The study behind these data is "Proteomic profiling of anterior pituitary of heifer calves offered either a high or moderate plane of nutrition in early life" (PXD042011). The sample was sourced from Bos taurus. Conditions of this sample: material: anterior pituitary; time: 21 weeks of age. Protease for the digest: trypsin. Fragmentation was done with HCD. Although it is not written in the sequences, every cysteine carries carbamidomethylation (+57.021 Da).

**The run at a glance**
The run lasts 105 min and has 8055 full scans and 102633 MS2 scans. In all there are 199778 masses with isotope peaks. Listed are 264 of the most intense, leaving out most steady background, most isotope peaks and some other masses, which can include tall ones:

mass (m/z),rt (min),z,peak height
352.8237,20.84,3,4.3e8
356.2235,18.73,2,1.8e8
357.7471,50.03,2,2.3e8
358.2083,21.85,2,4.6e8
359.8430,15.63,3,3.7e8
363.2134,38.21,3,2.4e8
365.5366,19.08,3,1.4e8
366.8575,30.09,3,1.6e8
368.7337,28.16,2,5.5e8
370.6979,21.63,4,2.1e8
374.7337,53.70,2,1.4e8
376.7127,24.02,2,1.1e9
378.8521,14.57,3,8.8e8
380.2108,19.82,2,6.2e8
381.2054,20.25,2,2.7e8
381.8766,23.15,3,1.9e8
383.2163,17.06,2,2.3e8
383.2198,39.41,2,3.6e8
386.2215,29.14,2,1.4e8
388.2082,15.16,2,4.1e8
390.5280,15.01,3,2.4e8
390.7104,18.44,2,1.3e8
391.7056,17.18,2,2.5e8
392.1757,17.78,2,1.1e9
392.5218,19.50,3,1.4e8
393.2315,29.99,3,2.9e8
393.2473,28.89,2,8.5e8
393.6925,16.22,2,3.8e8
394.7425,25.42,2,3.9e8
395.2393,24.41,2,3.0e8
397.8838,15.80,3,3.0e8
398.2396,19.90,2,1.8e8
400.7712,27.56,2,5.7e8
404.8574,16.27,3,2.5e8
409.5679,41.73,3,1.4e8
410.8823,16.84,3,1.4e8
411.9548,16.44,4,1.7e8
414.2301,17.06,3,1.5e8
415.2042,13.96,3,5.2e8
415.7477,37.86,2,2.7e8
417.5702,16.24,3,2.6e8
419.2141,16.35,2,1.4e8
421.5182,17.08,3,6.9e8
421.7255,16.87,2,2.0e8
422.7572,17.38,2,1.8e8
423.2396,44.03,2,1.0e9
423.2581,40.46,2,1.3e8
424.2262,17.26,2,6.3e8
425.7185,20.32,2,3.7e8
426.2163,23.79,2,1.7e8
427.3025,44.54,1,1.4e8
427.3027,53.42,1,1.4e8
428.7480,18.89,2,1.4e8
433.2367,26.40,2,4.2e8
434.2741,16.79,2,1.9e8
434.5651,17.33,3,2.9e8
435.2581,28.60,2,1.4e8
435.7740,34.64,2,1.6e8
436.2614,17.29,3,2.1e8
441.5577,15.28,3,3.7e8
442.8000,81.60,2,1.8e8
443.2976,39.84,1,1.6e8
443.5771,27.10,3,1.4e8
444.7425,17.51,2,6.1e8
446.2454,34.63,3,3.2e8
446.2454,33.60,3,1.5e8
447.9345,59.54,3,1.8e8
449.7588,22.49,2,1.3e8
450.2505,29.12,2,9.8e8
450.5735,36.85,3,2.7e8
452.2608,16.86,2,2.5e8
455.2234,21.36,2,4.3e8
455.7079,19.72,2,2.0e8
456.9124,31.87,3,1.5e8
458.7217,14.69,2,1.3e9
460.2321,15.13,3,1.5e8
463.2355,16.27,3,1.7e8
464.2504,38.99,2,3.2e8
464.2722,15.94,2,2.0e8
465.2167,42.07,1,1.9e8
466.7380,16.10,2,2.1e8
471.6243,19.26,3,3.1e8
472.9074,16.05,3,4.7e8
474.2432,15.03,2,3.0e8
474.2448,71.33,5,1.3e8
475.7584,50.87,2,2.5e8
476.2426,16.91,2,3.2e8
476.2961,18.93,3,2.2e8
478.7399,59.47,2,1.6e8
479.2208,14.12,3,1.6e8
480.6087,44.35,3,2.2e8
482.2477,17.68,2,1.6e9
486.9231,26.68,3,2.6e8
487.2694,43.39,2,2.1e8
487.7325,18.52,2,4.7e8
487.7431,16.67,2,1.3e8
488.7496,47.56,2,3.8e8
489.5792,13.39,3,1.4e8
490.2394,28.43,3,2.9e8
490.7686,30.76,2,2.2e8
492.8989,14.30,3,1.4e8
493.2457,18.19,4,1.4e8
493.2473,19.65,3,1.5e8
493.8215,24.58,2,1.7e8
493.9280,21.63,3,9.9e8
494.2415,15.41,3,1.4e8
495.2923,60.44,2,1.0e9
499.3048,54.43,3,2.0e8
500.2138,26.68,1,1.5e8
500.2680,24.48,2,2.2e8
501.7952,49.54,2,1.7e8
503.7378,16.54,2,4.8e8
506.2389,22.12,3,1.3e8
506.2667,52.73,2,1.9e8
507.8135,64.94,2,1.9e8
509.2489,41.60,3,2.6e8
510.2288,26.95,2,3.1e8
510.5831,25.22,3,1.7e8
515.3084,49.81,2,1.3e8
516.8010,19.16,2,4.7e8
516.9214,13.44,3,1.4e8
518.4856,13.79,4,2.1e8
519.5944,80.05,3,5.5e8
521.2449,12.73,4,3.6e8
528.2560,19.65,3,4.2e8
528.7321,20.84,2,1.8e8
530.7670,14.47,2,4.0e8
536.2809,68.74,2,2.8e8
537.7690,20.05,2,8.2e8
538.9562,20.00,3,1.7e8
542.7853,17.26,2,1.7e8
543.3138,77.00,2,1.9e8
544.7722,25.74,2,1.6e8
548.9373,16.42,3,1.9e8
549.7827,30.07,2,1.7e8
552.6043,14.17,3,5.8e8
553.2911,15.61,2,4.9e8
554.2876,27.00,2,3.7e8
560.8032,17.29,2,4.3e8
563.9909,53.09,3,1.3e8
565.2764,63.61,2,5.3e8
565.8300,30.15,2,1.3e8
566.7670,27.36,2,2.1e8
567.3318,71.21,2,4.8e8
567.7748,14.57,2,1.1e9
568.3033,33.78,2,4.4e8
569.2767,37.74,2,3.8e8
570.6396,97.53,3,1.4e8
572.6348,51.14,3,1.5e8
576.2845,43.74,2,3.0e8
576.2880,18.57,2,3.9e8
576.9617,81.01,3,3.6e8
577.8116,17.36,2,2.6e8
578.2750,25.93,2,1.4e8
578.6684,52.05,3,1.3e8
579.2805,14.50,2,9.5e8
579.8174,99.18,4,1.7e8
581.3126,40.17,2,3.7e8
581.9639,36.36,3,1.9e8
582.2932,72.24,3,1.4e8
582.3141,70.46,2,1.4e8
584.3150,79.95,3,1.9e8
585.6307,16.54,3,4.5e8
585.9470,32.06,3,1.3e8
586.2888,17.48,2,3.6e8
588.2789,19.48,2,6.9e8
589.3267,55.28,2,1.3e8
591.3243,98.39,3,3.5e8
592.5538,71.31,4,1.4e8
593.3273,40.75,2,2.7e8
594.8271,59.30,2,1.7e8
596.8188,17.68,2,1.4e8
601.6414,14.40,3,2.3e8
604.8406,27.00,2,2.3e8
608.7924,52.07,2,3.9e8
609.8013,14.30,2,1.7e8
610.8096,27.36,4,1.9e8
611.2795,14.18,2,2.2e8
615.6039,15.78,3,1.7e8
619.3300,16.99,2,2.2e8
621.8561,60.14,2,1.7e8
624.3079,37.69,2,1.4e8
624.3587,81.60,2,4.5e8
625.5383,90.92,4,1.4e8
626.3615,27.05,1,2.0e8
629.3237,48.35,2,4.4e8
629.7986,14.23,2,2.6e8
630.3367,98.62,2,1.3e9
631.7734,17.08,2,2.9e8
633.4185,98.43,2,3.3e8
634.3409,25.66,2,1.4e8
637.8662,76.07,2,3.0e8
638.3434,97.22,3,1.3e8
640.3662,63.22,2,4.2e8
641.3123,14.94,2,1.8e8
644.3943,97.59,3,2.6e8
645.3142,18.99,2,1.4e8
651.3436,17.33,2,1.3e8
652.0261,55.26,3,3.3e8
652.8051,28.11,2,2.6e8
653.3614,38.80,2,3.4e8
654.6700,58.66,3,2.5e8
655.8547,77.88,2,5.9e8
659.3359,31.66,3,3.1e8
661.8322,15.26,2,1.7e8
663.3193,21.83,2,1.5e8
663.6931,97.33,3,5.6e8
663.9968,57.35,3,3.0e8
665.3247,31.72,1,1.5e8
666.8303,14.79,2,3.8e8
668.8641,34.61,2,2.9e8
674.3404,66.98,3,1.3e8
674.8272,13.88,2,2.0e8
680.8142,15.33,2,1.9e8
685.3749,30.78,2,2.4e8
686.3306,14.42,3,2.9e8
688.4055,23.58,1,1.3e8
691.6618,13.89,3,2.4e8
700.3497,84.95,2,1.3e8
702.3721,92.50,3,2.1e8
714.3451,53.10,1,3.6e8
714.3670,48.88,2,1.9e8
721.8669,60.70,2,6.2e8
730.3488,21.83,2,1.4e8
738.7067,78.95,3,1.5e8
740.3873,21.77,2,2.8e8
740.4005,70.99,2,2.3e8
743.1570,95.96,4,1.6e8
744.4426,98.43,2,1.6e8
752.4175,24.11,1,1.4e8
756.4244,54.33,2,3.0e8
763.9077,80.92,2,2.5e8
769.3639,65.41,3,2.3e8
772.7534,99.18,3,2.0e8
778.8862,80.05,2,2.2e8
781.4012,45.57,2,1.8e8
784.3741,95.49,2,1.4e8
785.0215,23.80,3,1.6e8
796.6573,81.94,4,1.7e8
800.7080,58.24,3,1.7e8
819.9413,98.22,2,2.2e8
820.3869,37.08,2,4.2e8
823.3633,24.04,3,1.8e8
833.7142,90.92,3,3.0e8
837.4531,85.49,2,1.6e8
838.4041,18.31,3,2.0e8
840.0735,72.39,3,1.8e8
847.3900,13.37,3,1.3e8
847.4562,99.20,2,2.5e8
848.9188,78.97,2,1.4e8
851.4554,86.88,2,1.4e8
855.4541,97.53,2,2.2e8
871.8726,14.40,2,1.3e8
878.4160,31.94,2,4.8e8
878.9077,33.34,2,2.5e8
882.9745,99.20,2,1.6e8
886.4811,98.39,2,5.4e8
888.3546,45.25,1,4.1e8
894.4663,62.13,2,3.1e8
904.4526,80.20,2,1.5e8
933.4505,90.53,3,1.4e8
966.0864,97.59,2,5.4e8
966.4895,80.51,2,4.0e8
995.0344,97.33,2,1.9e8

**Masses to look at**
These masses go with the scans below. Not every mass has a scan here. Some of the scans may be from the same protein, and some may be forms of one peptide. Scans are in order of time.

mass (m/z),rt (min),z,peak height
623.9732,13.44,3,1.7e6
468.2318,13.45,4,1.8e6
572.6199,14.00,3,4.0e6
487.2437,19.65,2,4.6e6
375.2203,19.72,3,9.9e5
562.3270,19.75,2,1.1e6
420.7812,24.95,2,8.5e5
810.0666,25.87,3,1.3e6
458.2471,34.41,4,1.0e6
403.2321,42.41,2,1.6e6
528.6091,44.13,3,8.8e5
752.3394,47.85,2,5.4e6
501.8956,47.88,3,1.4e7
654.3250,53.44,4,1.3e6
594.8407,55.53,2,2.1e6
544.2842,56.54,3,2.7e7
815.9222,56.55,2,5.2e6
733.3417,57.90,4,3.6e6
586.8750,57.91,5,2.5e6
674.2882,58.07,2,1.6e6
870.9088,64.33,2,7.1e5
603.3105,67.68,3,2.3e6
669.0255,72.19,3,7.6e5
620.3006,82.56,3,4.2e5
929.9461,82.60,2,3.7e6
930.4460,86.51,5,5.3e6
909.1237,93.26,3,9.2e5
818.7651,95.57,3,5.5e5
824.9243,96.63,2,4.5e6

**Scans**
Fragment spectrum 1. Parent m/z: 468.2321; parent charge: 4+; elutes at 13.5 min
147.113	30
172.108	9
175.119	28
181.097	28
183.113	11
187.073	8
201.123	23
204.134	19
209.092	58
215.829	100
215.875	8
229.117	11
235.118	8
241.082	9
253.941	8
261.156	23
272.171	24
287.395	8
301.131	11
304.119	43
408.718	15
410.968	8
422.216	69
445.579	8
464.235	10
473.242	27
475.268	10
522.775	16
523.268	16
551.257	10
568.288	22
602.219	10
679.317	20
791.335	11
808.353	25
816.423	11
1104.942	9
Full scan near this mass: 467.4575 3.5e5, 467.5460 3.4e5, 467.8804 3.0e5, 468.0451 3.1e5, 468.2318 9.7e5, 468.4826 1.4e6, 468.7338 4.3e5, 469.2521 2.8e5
Call: EPGREQEVEGDRQVGGK (fairly high)
What each peak is:
m/z 147.11: y1
m/z 204.13: y2
m/z 261.16: y3
m/z 816.42: y8
m/z 408.72: y8 2+
m/z 473.24: y9 2+
m/z 522.78: y10 2+
m/z 464.24: y9-H2O 2+
m/z 209.09: b2-H2O
m/z 422.22: b4-H2O
m/z 551.26: b5-H2O
m/z 679.32: b6-H2O
m/z 808.35: b7-H2O
m/z 187.07: int EG
m/z 201.12: int EV-CO
m/z 229.12: int EV

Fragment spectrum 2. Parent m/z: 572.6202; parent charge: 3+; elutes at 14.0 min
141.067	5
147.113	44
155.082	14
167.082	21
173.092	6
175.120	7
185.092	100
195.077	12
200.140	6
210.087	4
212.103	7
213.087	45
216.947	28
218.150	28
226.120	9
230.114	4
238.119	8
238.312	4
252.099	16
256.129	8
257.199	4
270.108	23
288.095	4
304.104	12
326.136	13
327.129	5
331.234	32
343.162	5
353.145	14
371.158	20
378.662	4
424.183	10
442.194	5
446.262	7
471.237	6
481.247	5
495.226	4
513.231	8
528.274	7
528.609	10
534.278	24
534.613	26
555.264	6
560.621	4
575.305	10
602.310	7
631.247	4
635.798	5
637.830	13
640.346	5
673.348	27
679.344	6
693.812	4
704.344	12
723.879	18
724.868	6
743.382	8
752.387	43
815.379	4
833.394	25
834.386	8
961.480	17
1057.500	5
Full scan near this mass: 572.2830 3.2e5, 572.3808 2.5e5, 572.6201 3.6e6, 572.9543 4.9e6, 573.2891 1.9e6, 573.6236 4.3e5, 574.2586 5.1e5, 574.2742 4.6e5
Call: DPGTAANKKEEEDLAK (high)
What each peak is:
m/z 147.11: y1
m/z 218.15: y2
m/z 331.23: y3
m/z 446.26: y4
m/z 575.31: y5
m/z 704.34: y6
m/z 833.39: y7
m/z 961.48: y8
m/z 481.25: y8 2+
m/z 602.31: y10 2+
m/z 637.83: y11 2+
m/z 673.35: y12 2+
m/z 723.88: y13 2+
m/z 752.39: y14 2+
m/z 534.28: y15 3+
m/z 213.09: b2
m/z 270.11: b3
m/z 371.16: b4
m/z 442.19: b5
m/z 513.23: b6
m/z 635.80: b12 2+
m/z 200.14: y2-H2O
m/z 815.38: y7-H2O
m/z 743.38: y14-H2O 2+
m/z 195.08: b2-H2O
m/z 252.10: b3-H2O
m/z 353.15: b4-H2O
m/z 424.18: b5-H2O
m/z 495.23: b6-H2O
m/z 185.09: a2
m/z 343.16: a4
m/z 155.08: int PG
m/z 173.09: int TA
m/z 212.10: int GTA-H2O
m/z 230.11: int GTA
m/z 238.12: int PGT-H2O
m/z 256.13: int PGT
m/z 257.20: int KK
m/z 534.61: y15 3+ 13C

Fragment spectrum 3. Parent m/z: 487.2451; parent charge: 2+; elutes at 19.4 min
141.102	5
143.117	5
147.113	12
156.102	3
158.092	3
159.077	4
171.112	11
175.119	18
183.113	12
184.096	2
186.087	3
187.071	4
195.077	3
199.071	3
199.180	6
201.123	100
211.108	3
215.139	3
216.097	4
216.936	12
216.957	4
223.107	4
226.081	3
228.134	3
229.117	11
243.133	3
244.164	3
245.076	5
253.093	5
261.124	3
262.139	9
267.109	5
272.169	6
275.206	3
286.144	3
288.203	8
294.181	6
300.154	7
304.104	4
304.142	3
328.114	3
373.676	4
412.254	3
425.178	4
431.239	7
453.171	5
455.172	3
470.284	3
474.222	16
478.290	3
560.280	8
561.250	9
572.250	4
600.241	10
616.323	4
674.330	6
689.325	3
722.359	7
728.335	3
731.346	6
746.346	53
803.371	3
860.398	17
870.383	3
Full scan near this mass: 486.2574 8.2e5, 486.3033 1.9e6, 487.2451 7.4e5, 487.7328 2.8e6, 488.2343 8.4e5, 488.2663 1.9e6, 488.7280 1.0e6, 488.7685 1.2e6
Call: IGELSPDDK (high)
What each peak is:
m/z 147.11: y1
m/z 262.14: y2
m/z 474.22: y4
m/z 561.25: y5
m/z 674.33: y6
m/z 803.37: y7
m/z 860.40: y8
m/z 171.11: b2
m/z 300.15: b3
m/z 143.12: a2
Further peaks fit a co-eluting peptide: DLGEEHFK (2+), giving b2 229.12, y2 294.18, y3 431.24, y4 560.28, y5 689.33, y6 746.35

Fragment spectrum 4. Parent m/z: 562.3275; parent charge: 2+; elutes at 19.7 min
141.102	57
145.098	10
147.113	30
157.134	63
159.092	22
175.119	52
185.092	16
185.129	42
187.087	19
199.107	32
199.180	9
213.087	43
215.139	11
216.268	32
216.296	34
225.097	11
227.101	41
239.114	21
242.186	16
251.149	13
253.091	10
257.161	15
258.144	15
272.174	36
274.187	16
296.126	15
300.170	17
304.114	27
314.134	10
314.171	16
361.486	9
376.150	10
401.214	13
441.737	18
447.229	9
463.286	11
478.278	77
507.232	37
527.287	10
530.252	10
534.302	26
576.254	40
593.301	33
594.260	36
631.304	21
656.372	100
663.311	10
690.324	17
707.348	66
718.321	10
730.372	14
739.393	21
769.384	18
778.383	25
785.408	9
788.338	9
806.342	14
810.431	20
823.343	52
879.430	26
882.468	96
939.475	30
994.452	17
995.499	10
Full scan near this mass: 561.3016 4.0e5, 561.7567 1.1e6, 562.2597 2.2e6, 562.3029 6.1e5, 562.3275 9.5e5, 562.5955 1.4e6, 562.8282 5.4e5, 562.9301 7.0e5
Call: KLPEPSPVTR (fairly high)
What each peak is:
m/z 175.12: y1
m/z 656.37: y6
m/z 785.41: y7
m/z 882.47: y8
m/z 441.74: y8 2+
m/z 242.19: b2
Further peaks fit a co-eluting peptide: HTGPNSPDTANDGFVR (3+), giving b2 239.11, y2 274.19, y4 478.28, b5 507.23, y5 593.30, b6 594.26, y6 707.35, y7 778.38, b8 806.34, y8 879.43, y9 994.45

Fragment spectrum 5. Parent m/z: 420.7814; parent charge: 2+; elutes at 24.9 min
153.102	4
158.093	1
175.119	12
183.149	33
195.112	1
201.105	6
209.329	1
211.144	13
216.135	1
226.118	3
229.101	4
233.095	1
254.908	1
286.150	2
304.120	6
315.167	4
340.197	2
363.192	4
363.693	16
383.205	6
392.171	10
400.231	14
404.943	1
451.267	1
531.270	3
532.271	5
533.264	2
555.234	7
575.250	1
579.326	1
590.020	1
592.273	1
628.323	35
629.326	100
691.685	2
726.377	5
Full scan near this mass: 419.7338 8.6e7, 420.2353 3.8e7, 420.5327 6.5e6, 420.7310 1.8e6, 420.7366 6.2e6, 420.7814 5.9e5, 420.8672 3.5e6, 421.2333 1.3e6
Call: LPLGSILK (low)
What each peak is:
m/z 211.14: b2
m/z 183.15: a2

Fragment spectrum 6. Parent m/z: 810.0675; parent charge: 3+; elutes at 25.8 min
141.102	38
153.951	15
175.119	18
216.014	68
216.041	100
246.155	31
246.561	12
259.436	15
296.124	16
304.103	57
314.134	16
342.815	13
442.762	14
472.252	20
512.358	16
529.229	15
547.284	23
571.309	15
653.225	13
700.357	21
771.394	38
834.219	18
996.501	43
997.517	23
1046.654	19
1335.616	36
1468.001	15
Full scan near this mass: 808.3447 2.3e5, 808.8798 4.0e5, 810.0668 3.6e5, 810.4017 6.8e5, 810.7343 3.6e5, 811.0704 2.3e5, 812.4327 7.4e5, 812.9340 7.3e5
Call: APSESQPRPQEAGPPQAEVPEAR (fairly high)
What each peak is:
m/z 175.12: y1
m/z 246.16: y2
m/z 472.25: y4
m/z 571.31: y5
m/z 700.36: y6
m/z 771.39: y7
m/z 996.50: y9
m/z 547.28: y10 2+
m/z 1335.62: b13
m/z 141.10: a2
m/z 296.12: int PSE-H2O
m/z 314.13: int PSE

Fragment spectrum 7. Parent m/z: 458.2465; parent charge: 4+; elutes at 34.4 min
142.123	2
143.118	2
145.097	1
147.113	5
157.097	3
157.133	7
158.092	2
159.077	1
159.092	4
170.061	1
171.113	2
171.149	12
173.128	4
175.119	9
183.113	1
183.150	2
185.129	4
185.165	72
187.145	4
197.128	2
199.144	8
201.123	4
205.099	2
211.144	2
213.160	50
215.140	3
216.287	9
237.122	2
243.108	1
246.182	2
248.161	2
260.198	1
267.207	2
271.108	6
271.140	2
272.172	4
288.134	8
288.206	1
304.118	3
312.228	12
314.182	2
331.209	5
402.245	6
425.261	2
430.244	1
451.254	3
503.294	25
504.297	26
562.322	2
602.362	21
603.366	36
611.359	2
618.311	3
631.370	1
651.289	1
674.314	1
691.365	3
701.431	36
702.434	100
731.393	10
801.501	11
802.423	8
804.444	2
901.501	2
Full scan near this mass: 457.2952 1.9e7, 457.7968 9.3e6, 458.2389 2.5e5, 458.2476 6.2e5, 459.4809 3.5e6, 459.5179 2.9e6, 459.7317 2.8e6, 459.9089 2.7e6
Call: GATGVNQSLTPIEHHLR (fairly high)
What each peak is:
m/z 175.12: y1
m/z 288.21: y2
m/z 425.26: y3
m/z 562.32: y4
m/z 691.37: y5
m/z 804.44: y6
m/z 901.50: y7
m/z 451.25: y7 2+
m/z 158.09: y1-NH3

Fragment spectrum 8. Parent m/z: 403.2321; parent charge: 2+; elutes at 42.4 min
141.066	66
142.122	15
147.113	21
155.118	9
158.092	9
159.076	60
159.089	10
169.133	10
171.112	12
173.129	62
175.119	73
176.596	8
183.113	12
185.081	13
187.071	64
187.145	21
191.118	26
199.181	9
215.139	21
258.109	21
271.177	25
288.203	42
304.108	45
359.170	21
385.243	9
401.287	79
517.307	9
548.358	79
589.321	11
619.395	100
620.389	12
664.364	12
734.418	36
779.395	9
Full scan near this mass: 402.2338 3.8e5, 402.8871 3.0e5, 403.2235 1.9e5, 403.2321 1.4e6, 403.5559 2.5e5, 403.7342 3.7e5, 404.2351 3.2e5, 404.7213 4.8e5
Call: ADAFIIR (high)
What each peak is:
m/z 175.12: y1
m/z 288.20: y2
m/z 401.29: y3
m/z 548.36: y4
m/z 619.40: y5
m/z 734.42: y6
m/z 187.07: b2
m/z 258.11: b3
m/z 158.09: y1-NH3
m/z 271.18: y2-NH3
m/z 159.08: a2

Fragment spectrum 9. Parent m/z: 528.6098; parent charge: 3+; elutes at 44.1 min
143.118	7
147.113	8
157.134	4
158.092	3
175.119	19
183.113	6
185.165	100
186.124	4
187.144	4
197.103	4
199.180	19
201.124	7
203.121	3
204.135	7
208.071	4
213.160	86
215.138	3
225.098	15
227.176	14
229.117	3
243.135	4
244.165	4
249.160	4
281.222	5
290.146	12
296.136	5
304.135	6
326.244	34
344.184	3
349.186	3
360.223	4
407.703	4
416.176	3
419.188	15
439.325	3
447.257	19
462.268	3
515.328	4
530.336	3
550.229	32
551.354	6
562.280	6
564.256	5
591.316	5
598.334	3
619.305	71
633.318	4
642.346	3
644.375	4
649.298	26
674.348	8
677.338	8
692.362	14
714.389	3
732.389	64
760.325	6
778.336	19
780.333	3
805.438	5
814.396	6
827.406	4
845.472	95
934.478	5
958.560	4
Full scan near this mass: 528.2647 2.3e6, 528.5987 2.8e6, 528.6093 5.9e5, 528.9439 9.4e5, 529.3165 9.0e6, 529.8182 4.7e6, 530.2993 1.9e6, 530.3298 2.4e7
Call: SHAIFTIHLCQTR (fairly high)
What each peak is:
m/z 175.12: y1
m/z 564.26: y4
m/z 677.34: y5
m/z 814.40: y6
m/z 407.70: y6 2+
m/z 225.10: b2
m/z 296.14: b3
m/z 158.09: y1-NH3
m/z 197.10: a2
Further peaks fit a co-eluting peptide: VIILGDSGVGK (2+), giving y1 147.11, y2 204.14, b2 213.16, b3 326.24, y4 360.22, b4 439.33, y5 447.26, y6 562.28, y7 619.31, y8 732.39, y9 845.47, y10 958.56

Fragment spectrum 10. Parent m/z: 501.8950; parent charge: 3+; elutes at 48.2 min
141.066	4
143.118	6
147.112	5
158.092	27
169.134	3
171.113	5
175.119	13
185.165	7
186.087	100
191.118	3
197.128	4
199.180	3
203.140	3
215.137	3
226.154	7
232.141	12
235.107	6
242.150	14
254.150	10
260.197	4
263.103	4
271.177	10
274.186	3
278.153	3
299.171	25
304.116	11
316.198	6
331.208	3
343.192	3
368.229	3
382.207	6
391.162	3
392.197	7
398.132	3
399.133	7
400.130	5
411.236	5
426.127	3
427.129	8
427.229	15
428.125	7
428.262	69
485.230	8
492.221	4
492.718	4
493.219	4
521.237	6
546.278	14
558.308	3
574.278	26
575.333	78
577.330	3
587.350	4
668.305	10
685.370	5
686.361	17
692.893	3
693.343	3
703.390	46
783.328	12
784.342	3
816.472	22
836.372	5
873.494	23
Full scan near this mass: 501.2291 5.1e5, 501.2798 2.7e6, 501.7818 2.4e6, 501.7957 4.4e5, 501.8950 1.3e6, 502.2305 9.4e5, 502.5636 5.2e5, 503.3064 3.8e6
Call: RMAGSAFDFENMK (fairly high)
What each peak is:
m/z 147.11: y1
m/z 278.15: y2
m/z 392.20: y3
m/z 521.24: y4
m/z 668.31: y5
m/z 783.33: y6
m/z 574.28: b6
m/z 836.37: b8
m/z 492.22: b9 2+
m/z 485.23: b5-H2O
m/z 546.28: a6

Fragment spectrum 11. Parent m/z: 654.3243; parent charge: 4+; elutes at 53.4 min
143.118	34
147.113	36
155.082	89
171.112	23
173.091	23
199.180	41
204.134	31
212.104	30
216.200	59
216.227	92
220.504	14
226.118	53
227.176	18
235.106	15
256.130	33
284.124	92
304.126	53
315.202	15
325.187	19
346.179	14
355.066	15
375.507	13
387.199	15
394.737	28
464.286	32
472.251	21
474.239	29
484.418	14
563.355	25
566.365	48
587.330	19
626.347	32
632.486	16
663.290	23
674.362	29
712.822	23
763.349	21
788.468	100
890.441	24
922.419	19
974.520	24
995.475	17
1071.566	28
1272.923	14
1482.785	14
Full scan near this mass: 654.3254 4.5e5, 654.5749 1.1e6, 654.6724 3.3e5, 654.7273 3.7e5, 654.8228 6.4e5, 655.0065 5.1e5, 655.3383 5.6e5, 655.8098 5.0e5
Call: ERIEGCHICTSVTPGEPQVFLGK (fairly high)
What each peak is:
m/z 147.11: y1
m/z 204.13: y2
m/z 464.29: y4
m/z 563.36: y5
m/z 788.47: y7
m/z 394.74: y7 2+
m/z 995.48: b8
m/z 256.13: b4-NH3 2+
m/z 663.29: b11-H2O 2+
m/z 712.82: b12-H2O 2+
m/z 763.35: b13-H2O 2+
m/z 284.12: int PGE
m/z 325.19: int PQV

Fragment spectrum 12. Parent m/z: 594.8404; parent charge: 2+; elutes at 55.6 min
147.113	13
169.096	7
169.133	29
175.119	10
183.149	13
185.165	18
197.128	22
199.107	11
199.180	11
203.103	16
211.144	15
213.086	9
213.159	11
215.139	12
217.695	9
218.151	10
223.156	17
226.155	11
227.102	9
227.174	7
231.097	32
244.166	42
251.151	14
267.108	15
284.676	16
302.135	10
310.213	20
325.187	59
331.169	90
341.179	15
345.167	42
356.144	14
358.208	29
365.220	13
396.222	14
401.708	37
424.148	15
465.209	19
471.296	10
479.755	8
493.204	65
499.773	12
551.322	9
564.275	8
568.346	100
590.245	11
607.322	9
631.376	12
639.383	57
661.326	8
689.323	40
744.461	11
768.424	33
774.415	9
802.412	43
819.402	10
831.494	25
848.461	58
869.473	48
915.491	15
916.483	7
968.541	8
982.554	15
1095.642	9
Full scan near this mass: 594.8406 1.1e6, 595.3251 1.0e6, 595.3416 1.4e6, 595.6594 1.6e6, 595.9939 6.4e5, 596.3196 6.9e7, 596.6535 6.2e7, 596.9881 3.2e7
Call: VLQPGTALFSR (fairly high)
What each peak is:
m/z 175.12: y1
m/z 848.46: y8
m/z 213.16: b2
m/z 479.76: y9-H2O 2+
m/z 185.17: a2

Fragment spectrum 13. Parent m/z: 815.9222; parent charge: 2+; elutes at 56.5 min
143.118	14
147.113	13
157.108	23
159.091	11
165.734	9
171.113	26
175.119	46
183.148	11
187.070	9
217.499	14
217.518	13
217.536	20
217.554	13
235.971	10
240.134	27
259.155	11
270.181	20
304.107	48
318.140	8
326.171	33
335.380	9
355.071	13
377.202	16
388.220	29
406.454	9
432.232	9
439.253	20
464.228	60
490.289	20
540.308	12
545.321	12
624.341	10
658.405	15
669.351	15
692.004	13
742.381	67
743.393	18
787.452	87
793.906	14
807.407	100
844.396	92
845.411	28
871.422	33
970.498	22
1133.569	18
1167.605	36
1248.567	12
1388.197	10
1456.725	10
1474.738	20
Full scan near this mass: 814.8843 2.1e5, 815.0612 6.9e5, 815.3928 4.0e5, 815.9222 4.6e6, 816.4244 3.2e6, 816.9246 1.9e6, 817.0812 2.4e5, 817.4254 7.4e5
Call: RFQLLEGPPETMGR (high)
What each peak is:
m/z 175.12: y1
m/z 464.23: y4
m/z 844.40: y8
m/z 1474.74: y13
m/z 432.23: b3
m/z 545.32: b4
m/z 658.41: b5
m/z 787.45: b6
m/z 1167.61: b10
m/z 1456.73: b13
m/z 157.11: y1-H2O
m/z 807.41: prec-NH3 2+
m/z 187.07: int EG

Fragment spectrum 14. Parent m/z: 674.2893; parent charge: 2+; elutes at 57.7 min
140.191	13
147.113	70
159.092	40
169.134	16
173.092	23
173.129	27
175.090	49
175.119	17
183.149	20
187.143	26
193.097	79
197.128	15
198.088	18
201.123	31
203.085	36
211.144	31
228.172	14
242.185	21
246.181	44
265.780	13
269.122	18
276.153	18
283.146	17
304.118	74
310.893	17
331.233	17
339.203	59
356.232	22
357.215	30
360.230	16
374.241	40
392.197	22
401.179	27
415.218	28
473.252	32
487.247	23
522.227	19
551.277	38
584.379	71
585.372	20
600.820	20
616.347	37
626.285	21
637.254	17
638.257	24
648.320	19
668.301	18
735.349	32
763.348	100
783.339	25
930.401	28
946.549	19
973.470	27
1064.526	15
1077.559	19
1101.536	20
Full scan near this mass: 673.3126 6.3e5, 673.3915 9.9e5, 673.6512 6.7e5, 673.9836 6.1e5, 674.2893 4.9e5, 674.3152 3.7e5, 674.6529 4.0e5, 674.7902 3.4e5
Relative to scan 10, the neutral mass is about 156.10 Da lighter. Shared peaks include that scan's y1, y3, y5 and y6.
Call: MAGSAFDFENMK (fairly high)
What each peak is:
m/z 147.11: y1
m/z 392.20: y3
m/z 668.30: y5
m/z 783.34: y6
m/z 930.40: y7
m/z 203.09: b2
m/z 175.09: a2

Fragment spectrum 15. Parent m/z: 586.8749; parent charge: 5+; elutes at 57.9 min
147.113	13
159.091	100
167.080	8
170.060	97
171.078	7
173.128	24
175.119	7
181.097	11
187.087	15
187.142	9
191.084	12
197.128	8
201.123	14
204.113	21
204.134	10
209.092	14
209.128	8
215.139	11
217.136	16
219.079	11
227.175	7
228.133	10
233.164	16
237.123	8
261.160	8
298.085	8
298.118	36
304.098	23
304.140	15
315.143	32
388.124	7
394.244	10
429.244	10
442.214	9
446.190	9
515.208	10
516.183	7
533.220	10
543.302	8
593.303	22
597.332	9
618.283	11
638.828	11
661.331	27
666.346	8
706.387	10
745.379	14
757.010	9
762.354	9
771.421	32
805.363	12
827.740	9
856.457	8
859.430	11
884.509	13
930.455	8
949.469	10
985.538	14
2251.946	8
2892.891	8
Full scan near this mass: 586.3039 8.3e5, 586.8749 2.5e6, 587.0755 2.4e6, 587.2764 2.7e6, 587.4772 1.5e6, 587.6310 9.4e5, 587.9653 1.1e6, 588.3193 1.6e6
Call: WQMSLGTSEDHQHFTCTIWRPQGK (fairly high)
What each peak is:
m/z 147.11: y1
m/z 204.13: y2
m/z 429.24: y4
m/z 771.42: y6
m/z 884.51: y7
m/z 985.54: y8
m/z 762.35: y19 3+
m/z 315.14: b2
m/z 446.19: b3
m/z 533.22: b4
m/z 298.12: b2-NH3
m/z 515.21: b4-H2O
m/z 516.18: b4-NH3
m/z 159.09: Imm-W

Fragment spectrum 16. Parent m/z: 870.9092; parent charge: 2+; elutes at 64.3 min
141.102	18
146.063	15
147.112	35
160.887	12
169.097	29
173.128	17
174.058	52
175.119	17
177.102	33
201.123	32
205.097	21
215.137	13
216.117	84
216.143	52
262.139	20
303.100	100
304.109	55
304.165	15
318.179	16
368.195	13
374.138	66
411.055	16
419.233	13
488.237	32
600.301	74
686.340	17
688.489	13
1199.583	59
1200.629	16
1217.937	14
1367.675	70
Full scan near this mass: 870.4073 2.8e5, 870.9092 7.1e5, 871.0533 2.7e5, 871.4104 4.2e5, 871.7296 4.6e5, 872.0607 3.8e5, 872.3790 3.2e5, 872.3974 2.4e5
Call: [Acetyl]-MEAPAPPSELVSEEGR (fairly high)
What each peak is:
m/z 175.12: y1
m/z 1199.58: y11
m/z 600.30: y11 2+
m/z 1367.68: y13
m/z 174.06: b1
m/z 303.10: b2
m/z 374.14: b3
m/z 146.06: a1
m/z 141.10: int AP-CO
m/z 169.10: int AP

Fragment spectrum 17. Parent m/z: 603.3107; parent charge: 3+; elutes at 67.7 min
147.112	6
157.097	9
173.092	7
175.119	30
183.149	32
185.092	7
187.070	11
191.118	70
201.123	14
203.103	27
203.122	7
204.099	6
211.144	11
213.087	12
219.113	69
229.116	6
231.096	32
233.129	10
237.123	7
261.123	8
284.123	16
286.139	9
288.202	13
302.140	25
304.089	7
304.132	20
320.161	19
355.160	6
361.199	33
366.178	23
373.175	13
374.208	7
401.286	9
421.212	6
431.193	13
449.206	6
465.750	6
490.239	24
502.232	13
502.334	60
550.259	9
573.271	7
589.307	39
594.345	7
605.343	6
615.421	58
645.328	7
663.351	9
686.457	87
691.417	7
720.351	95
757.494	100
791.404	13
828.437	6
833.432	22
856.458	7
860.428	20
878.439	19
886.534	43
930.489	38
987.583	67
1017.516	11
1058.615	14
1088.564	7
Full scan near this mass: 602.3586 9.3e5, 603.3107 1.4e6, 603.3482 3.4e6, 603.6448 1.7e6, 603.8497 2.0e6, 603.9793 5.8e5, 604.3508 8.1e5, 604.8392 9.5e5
Call: VEHPSLQSPIMVEWR (high)
What each peak is:
m/z 175.12: y1
m/z 361.20: y2
m/z 490.24: y3
m/z 589.31: y4
m/z 720.35: y5
m/z 833.43: y6
m/z 930.49: y7
m/z 465.75: y7 2+
m/z 1017.52: y8
m/z 229.12: b2
m/z 366.18: b3
m/z 550.26: b5
m/z 663.35: b6
m/z 791.40: b7
m/z 878.44: b8
m/z 1088.56: b10
m/z 645.33: b6-H2O
m/z 860.43: b8-H2O
m/z 201.12: a2
Further peaks fit a co-eluting peptide: FATEAAITILR (2+), giving b2 219.11, y2 288.20, b3 320.16, y3 401.29, b4 449.21, y4 502.33, y5 615.42, y6 686.46, y7 757.49, y8 886.53, y9 987.58, y10 1058.62

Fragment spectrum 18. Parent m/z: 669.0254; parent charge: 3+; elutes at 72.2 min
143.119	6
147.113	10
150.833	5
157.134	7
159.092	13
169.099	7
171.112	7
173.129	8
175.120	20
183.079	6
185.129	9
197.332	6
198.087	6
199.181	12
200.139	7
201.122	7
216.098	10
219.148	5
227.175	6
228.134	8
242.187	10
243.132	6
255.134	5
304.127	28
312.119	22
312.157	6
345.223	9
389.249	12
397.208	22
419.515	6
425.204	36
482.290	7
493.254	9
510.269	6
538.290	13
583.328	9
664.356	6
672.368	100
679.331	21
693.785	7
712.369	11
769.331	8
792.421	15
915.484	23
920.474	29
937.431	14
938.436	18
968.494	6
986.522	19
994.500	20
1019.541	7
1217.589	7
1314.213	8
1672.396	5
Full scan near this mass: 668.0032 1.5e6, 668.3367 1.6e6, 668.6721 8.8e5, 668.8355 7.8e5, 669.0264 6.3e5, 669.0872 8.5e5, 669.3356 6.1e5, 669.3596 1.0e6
Call: NHLQWLQVAGSVPADTLR (high)
What each peak is:
m/z 175.12: y1
m/z 389.25: y3
m/z 672.37: y6
m/z 915.48: y9
m/z 986.52: y10
m/z 493.25: b4
m/z 679.33: b5
m/z 792.42: b6
m/z 920.47: b7
m/z 1019.54: b8
m/z 510.27: b8 2+
m/z 1217.59: b11-NH3
m/z 143.12: int VA-CO
m/z 169.10: int PA
m/z 171.11: int VA
m/z 198.09: int AGS-H2O
m/z 200.14: int QV-CO
m/z 216.10: int AGS
m/z 228.13: int QV
m/z 159.09: Imm-W

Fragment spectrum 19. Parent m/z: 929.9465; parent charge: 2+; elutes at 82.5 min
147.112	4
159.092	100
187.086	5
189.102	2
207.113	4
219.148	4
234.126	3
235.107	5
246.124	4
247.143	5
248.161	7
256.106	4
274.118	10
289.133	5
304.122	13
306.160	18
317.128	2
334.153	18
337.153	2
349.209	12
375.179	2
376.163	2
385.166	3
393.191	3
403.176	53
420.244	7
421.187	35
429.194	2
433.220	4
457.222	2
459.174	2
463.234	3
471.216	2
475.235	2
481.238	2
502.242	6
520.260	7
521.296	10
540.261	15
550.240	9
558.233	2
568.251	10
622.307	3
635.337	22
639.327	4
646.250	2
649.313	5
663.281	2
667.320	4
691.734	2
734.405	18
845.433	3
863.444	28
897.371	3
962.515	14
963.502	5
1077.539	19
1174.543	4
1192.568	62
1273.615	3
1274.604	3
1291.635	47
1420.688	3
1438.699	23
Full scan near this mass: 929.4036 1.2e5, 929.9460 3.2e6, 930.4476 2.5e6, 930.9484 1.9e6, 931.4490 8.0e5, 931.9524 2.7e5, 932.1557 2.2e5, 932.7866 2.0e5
Call: FSWFVDDVEVNTATTK (high)
What each peak is:
m/z 147.11: y1
m/z 248.16: y2
m/z 349.21: y3
m/z 420.24: y4
m/z 521.30: y5
m/z 635.34: y6
m/z 734.41: y7
m/z 863.44: y8
m/z 962.52: y9
m/z 1077.54: y10
m/z 1192.57: y11
m/z 1291.64: y12
m/z 1438.70: y13
m/z 235.11: b2
m/z 421.19: b3
m/z 568.25: b4
m/z 667.32: b5
m/z 897.37: b7
m/z 845.43: y8-H2O
m/z 1174.54: y11-H2O
m/z 1273.62: y12-H2O
m/z 1274.60: y12-NH3
m/z 1420.69: y13-H2O
m/z 403.18: b3-H2O
m/z 550.24: b4-H2O
m/z 649.31: b5-H2O
m/z 207.11: a2
m/z 393.19: a3
m/z 540.26: a4
m/z 639.33: a5
m/z 219.15: int FV-CO
m/z 246.12: int SW-CO
m/z 247.14: int FV
m/z 256.11: int SW-H2O
m/z 274.12: int SW
m/z 306.16: int WF-CO
m/z 334.15: int WF
m/z 429.19: int VDDV
m/z 433.22: int WFV
m/z 459.17: int DDVE
m/z 159.09: Imm-W

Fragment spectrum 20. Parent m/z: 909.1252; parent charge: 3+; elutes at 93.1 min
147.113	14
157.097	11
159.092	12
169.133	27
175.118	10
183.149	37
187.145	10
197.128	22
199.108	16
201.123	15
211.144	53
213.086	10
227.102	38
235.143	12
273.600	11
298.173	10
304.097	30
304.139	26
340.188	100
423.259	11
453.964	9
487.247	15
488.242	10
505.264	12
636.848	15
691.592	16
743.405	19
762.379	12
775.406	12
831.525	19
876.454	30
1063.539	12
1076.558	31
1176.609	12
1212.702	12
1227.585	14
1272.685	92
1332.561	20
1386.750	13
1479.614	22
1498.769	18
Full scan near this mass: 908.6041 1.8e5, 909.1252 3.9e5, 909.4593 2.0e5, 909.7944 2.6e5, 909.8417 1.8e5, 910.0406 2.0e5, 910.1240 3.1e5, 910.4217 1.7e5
Call: VTLGCLVSSYM[Oxidation]PEPVTVTWNSGALK (fairly high)
What each peak is:
m/z 147.11: y1
m/z 775.41: y7
m/z 876.45: y8
m/z 1076.56: y10
m/z 1272.69: y12
m/z 636.85: y12 2+
m/z 1498.77: y14
m/z 201.12: b2
m/z 743.41: b7
m/z 1227.59: b11
m/z 298.17: int PVT
m/z 159.09: Imm-W

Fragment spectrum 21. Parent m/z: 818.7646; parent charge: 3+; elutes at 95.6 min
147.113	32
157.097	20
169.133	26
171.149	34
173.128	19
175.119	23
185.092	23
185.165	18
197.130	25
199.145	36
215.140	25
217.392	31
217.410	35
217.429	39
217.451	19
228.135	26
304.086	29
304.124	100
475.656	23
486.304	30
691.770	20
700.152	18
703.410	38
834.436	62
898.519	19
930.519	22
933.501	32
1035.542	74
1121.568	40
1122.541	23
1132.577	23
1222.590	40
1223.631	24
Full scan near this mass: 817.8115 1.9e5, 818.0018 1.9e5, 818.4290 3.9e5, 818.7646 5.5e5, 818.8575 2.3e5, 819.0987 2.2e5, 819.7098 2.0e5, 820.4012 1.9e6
Call: VVVTVHGEVDPVTGMVMNLTDLK isolated at M+1 (fairly high)
What each peak is:
m/z 147.11: y1
m/z 703.41: y6
m/z 834.44: y7
m/z 933.50: y8
m/z 1121.57: y10
m/z 199.15: b2
m/z 1035.54: b10
m/z 171.15: a2

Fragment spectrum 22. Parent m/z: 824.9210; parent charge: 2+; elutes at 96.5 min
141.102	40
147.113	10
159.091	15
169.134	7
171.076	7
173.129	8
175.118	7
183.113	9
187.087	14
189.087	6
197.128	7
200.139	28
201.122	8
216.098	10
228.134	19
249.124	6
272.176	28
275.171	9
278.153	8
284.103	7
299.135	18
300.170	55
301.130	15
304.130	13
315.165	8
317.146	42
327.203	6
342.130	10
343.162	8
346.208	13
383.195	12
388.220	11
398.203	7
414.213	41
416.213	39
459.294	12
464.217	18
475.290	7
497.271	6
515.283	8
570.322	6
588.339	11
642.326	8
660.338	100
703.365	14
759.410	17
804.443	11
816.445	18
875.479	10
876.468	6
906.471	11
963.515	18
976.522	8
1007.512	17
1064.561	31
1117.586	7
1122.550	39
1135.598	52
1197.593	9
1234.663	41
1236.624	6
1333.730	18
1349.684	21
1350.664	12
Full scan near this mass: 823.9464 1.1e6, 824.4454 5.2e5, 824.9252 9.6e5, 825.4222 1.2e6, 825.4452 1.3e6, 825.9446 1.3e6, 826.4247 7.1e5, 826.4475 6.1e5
Call: LWNIDTFVPVGEMK (high)
What each peak is:
m/z 147.11: y1
m/z 278.15: y2
m/z 464.22: y4
m/z 660.34: y6
m/z 759.41: y7
m/z 906.47: y8
m/z 1122.55: y10
m/z 1349.68: y12
m/z 300.17: b2
m/z 414.21: b3
m/z 642.33: b5
m/z 272.18: a2
m/z 343.16: int NID
m/z 383.20: int PVGE
m/z 159.09: Imm-W
Further peaks fit a co-eluting peptide: TSQVVATFLDELAQK (2+), giving b2 189.09, y2 275.17, b3 317.15, y3 346.21, b4 416.21, y4 459.29, b5 515.28, y5 588.34, y6 703.37, y7 816.45, y8 963.52, y9 1064.56, y10 1135.60, y11 1234.66, y12 1333.73

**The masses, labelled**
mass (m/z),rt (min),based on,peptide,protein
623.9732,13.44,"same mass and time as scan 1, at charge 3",EPGREQEVEGDRQVGGK,GOLM1
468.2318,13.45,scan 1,EPGREQEVEGDRQVGGK,GOLM1
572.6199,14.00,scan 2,DPGTAANKKEEEDLAK,STAM
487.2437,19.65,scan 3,IGELSPDDK,SUOX
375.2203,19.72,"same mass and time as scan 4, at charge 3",KLPEPSPVTR,KIF21A
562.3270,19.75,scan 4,KLPEPSPVTR,KIF21A
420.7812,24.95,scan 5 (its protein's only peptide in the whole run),LPLGSILK (uncertain),"ATMIN, if the peptide is right (rests on one peptide)"
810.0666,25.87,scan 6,APSESQPRPQEAGPPQAEVPEAR,GOLM1
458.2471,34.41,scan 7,GATGVNQSLTPIEHHLR,HEXD
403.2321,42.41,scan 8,ADAFIIR,IGF2R
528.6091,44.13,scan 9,SHAIFTIHLCQTR,KIF21A
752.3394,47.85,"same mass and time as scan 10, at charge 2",RMAGSAFDFENMK,GDI1
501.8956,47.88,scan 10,RMAGSAFDFENMK,GDI1
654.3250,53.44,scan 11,ERIEGCHICTSVTPGEPQVFLGK,KIF21A
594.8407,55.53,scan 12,VLQPGTALFSR,RABIF
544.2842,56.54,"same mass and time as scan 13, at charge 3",RFQLLEGPPETMGR,GDI1
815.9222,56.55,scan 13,RFQLLEGPPETMGR,GDI1
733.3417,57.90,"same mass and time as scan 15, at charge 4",WQMSLGTSEDHQHFTCTIWRPQGK,MYDGF
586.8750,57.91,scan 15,WQMSLGTSEDHQHFTCTIWRPQGK,MYDGF
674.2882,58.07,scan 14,MAGSAFDFENMK,GDI1
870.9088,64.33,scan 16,[Acetyl]-MEAPAPPSELVSEEGR,RABIF
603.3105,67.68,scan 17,VEHPSLQSPIMVEWR,BoLA-DQB
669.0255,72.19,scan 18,NHLQWLQVAGSVPADTLR,HEXD
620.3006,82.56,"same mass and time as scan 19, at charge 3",FSWFVDDVEVNTATTK,Ig-like domain-containing protein (A0A3Q1M3L6)
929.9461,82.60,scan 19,FSWFVDDVEVNTATTK,Ig-like domain-containing protein (A0A3Q1M3L6)
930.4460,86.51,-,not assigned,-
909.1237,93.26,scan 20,VTLGCLVSSYM[Oxidation]PEPVTVTWNSGALK,Ig-like domain-containing protein (A0A3Q1M3L6)
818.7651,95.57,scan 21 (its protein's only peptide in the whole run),VVVTVHGEVDPVTGMVMNLTDLK isolated at M+1,6-pyruvoyl tetrahydrobiopterin synthase (A0A3Q1MA59) (rests on one peptide)
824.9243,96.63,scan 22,LWNIDTFVPVGEMK,KIF21A

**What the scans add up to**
- Scans 1 and 6: 2 peptides of Golgi membrane protein 1 (GOLM1, A0AAA9SKW7). These scans cover residues 272-294 and 346-362 of its 475 residues.
- Scans 4, 9, 11 and 22: 4 peptides of Kinesin-like protein KIF21A (KIF21A, A0AAA9S5G5). These scans cover residues 23-45, 226-238, 1233-1242 and 1609-1622 of its 1673 residues.
- Scans 7 and 18: 2 peptides of Hexosaminidase D (HEXD, A6QNR0). These scans cover residues 249-283 of its 346 residues.
- Scans 10, 13 and 14: 3 peptides of Rab GDP dissociation inhibitor alpha (GDI1, P21856). These scans cover residues 55-68 and 423-435 of its 447 residues.
- Scans 12 and 16: 2 peptides of Guanine nucleotide exchange factor MSS4 (RABIF, Q32P83). These scans cover residues 1-16 and 30-40 of its 123 residues.
- Scans 19 and 20: 2 peptides of Ig-like domain-containing protein (A0A3Q1M3L6). These scans cover residues 49-73 and 181-196 of its 425 residues.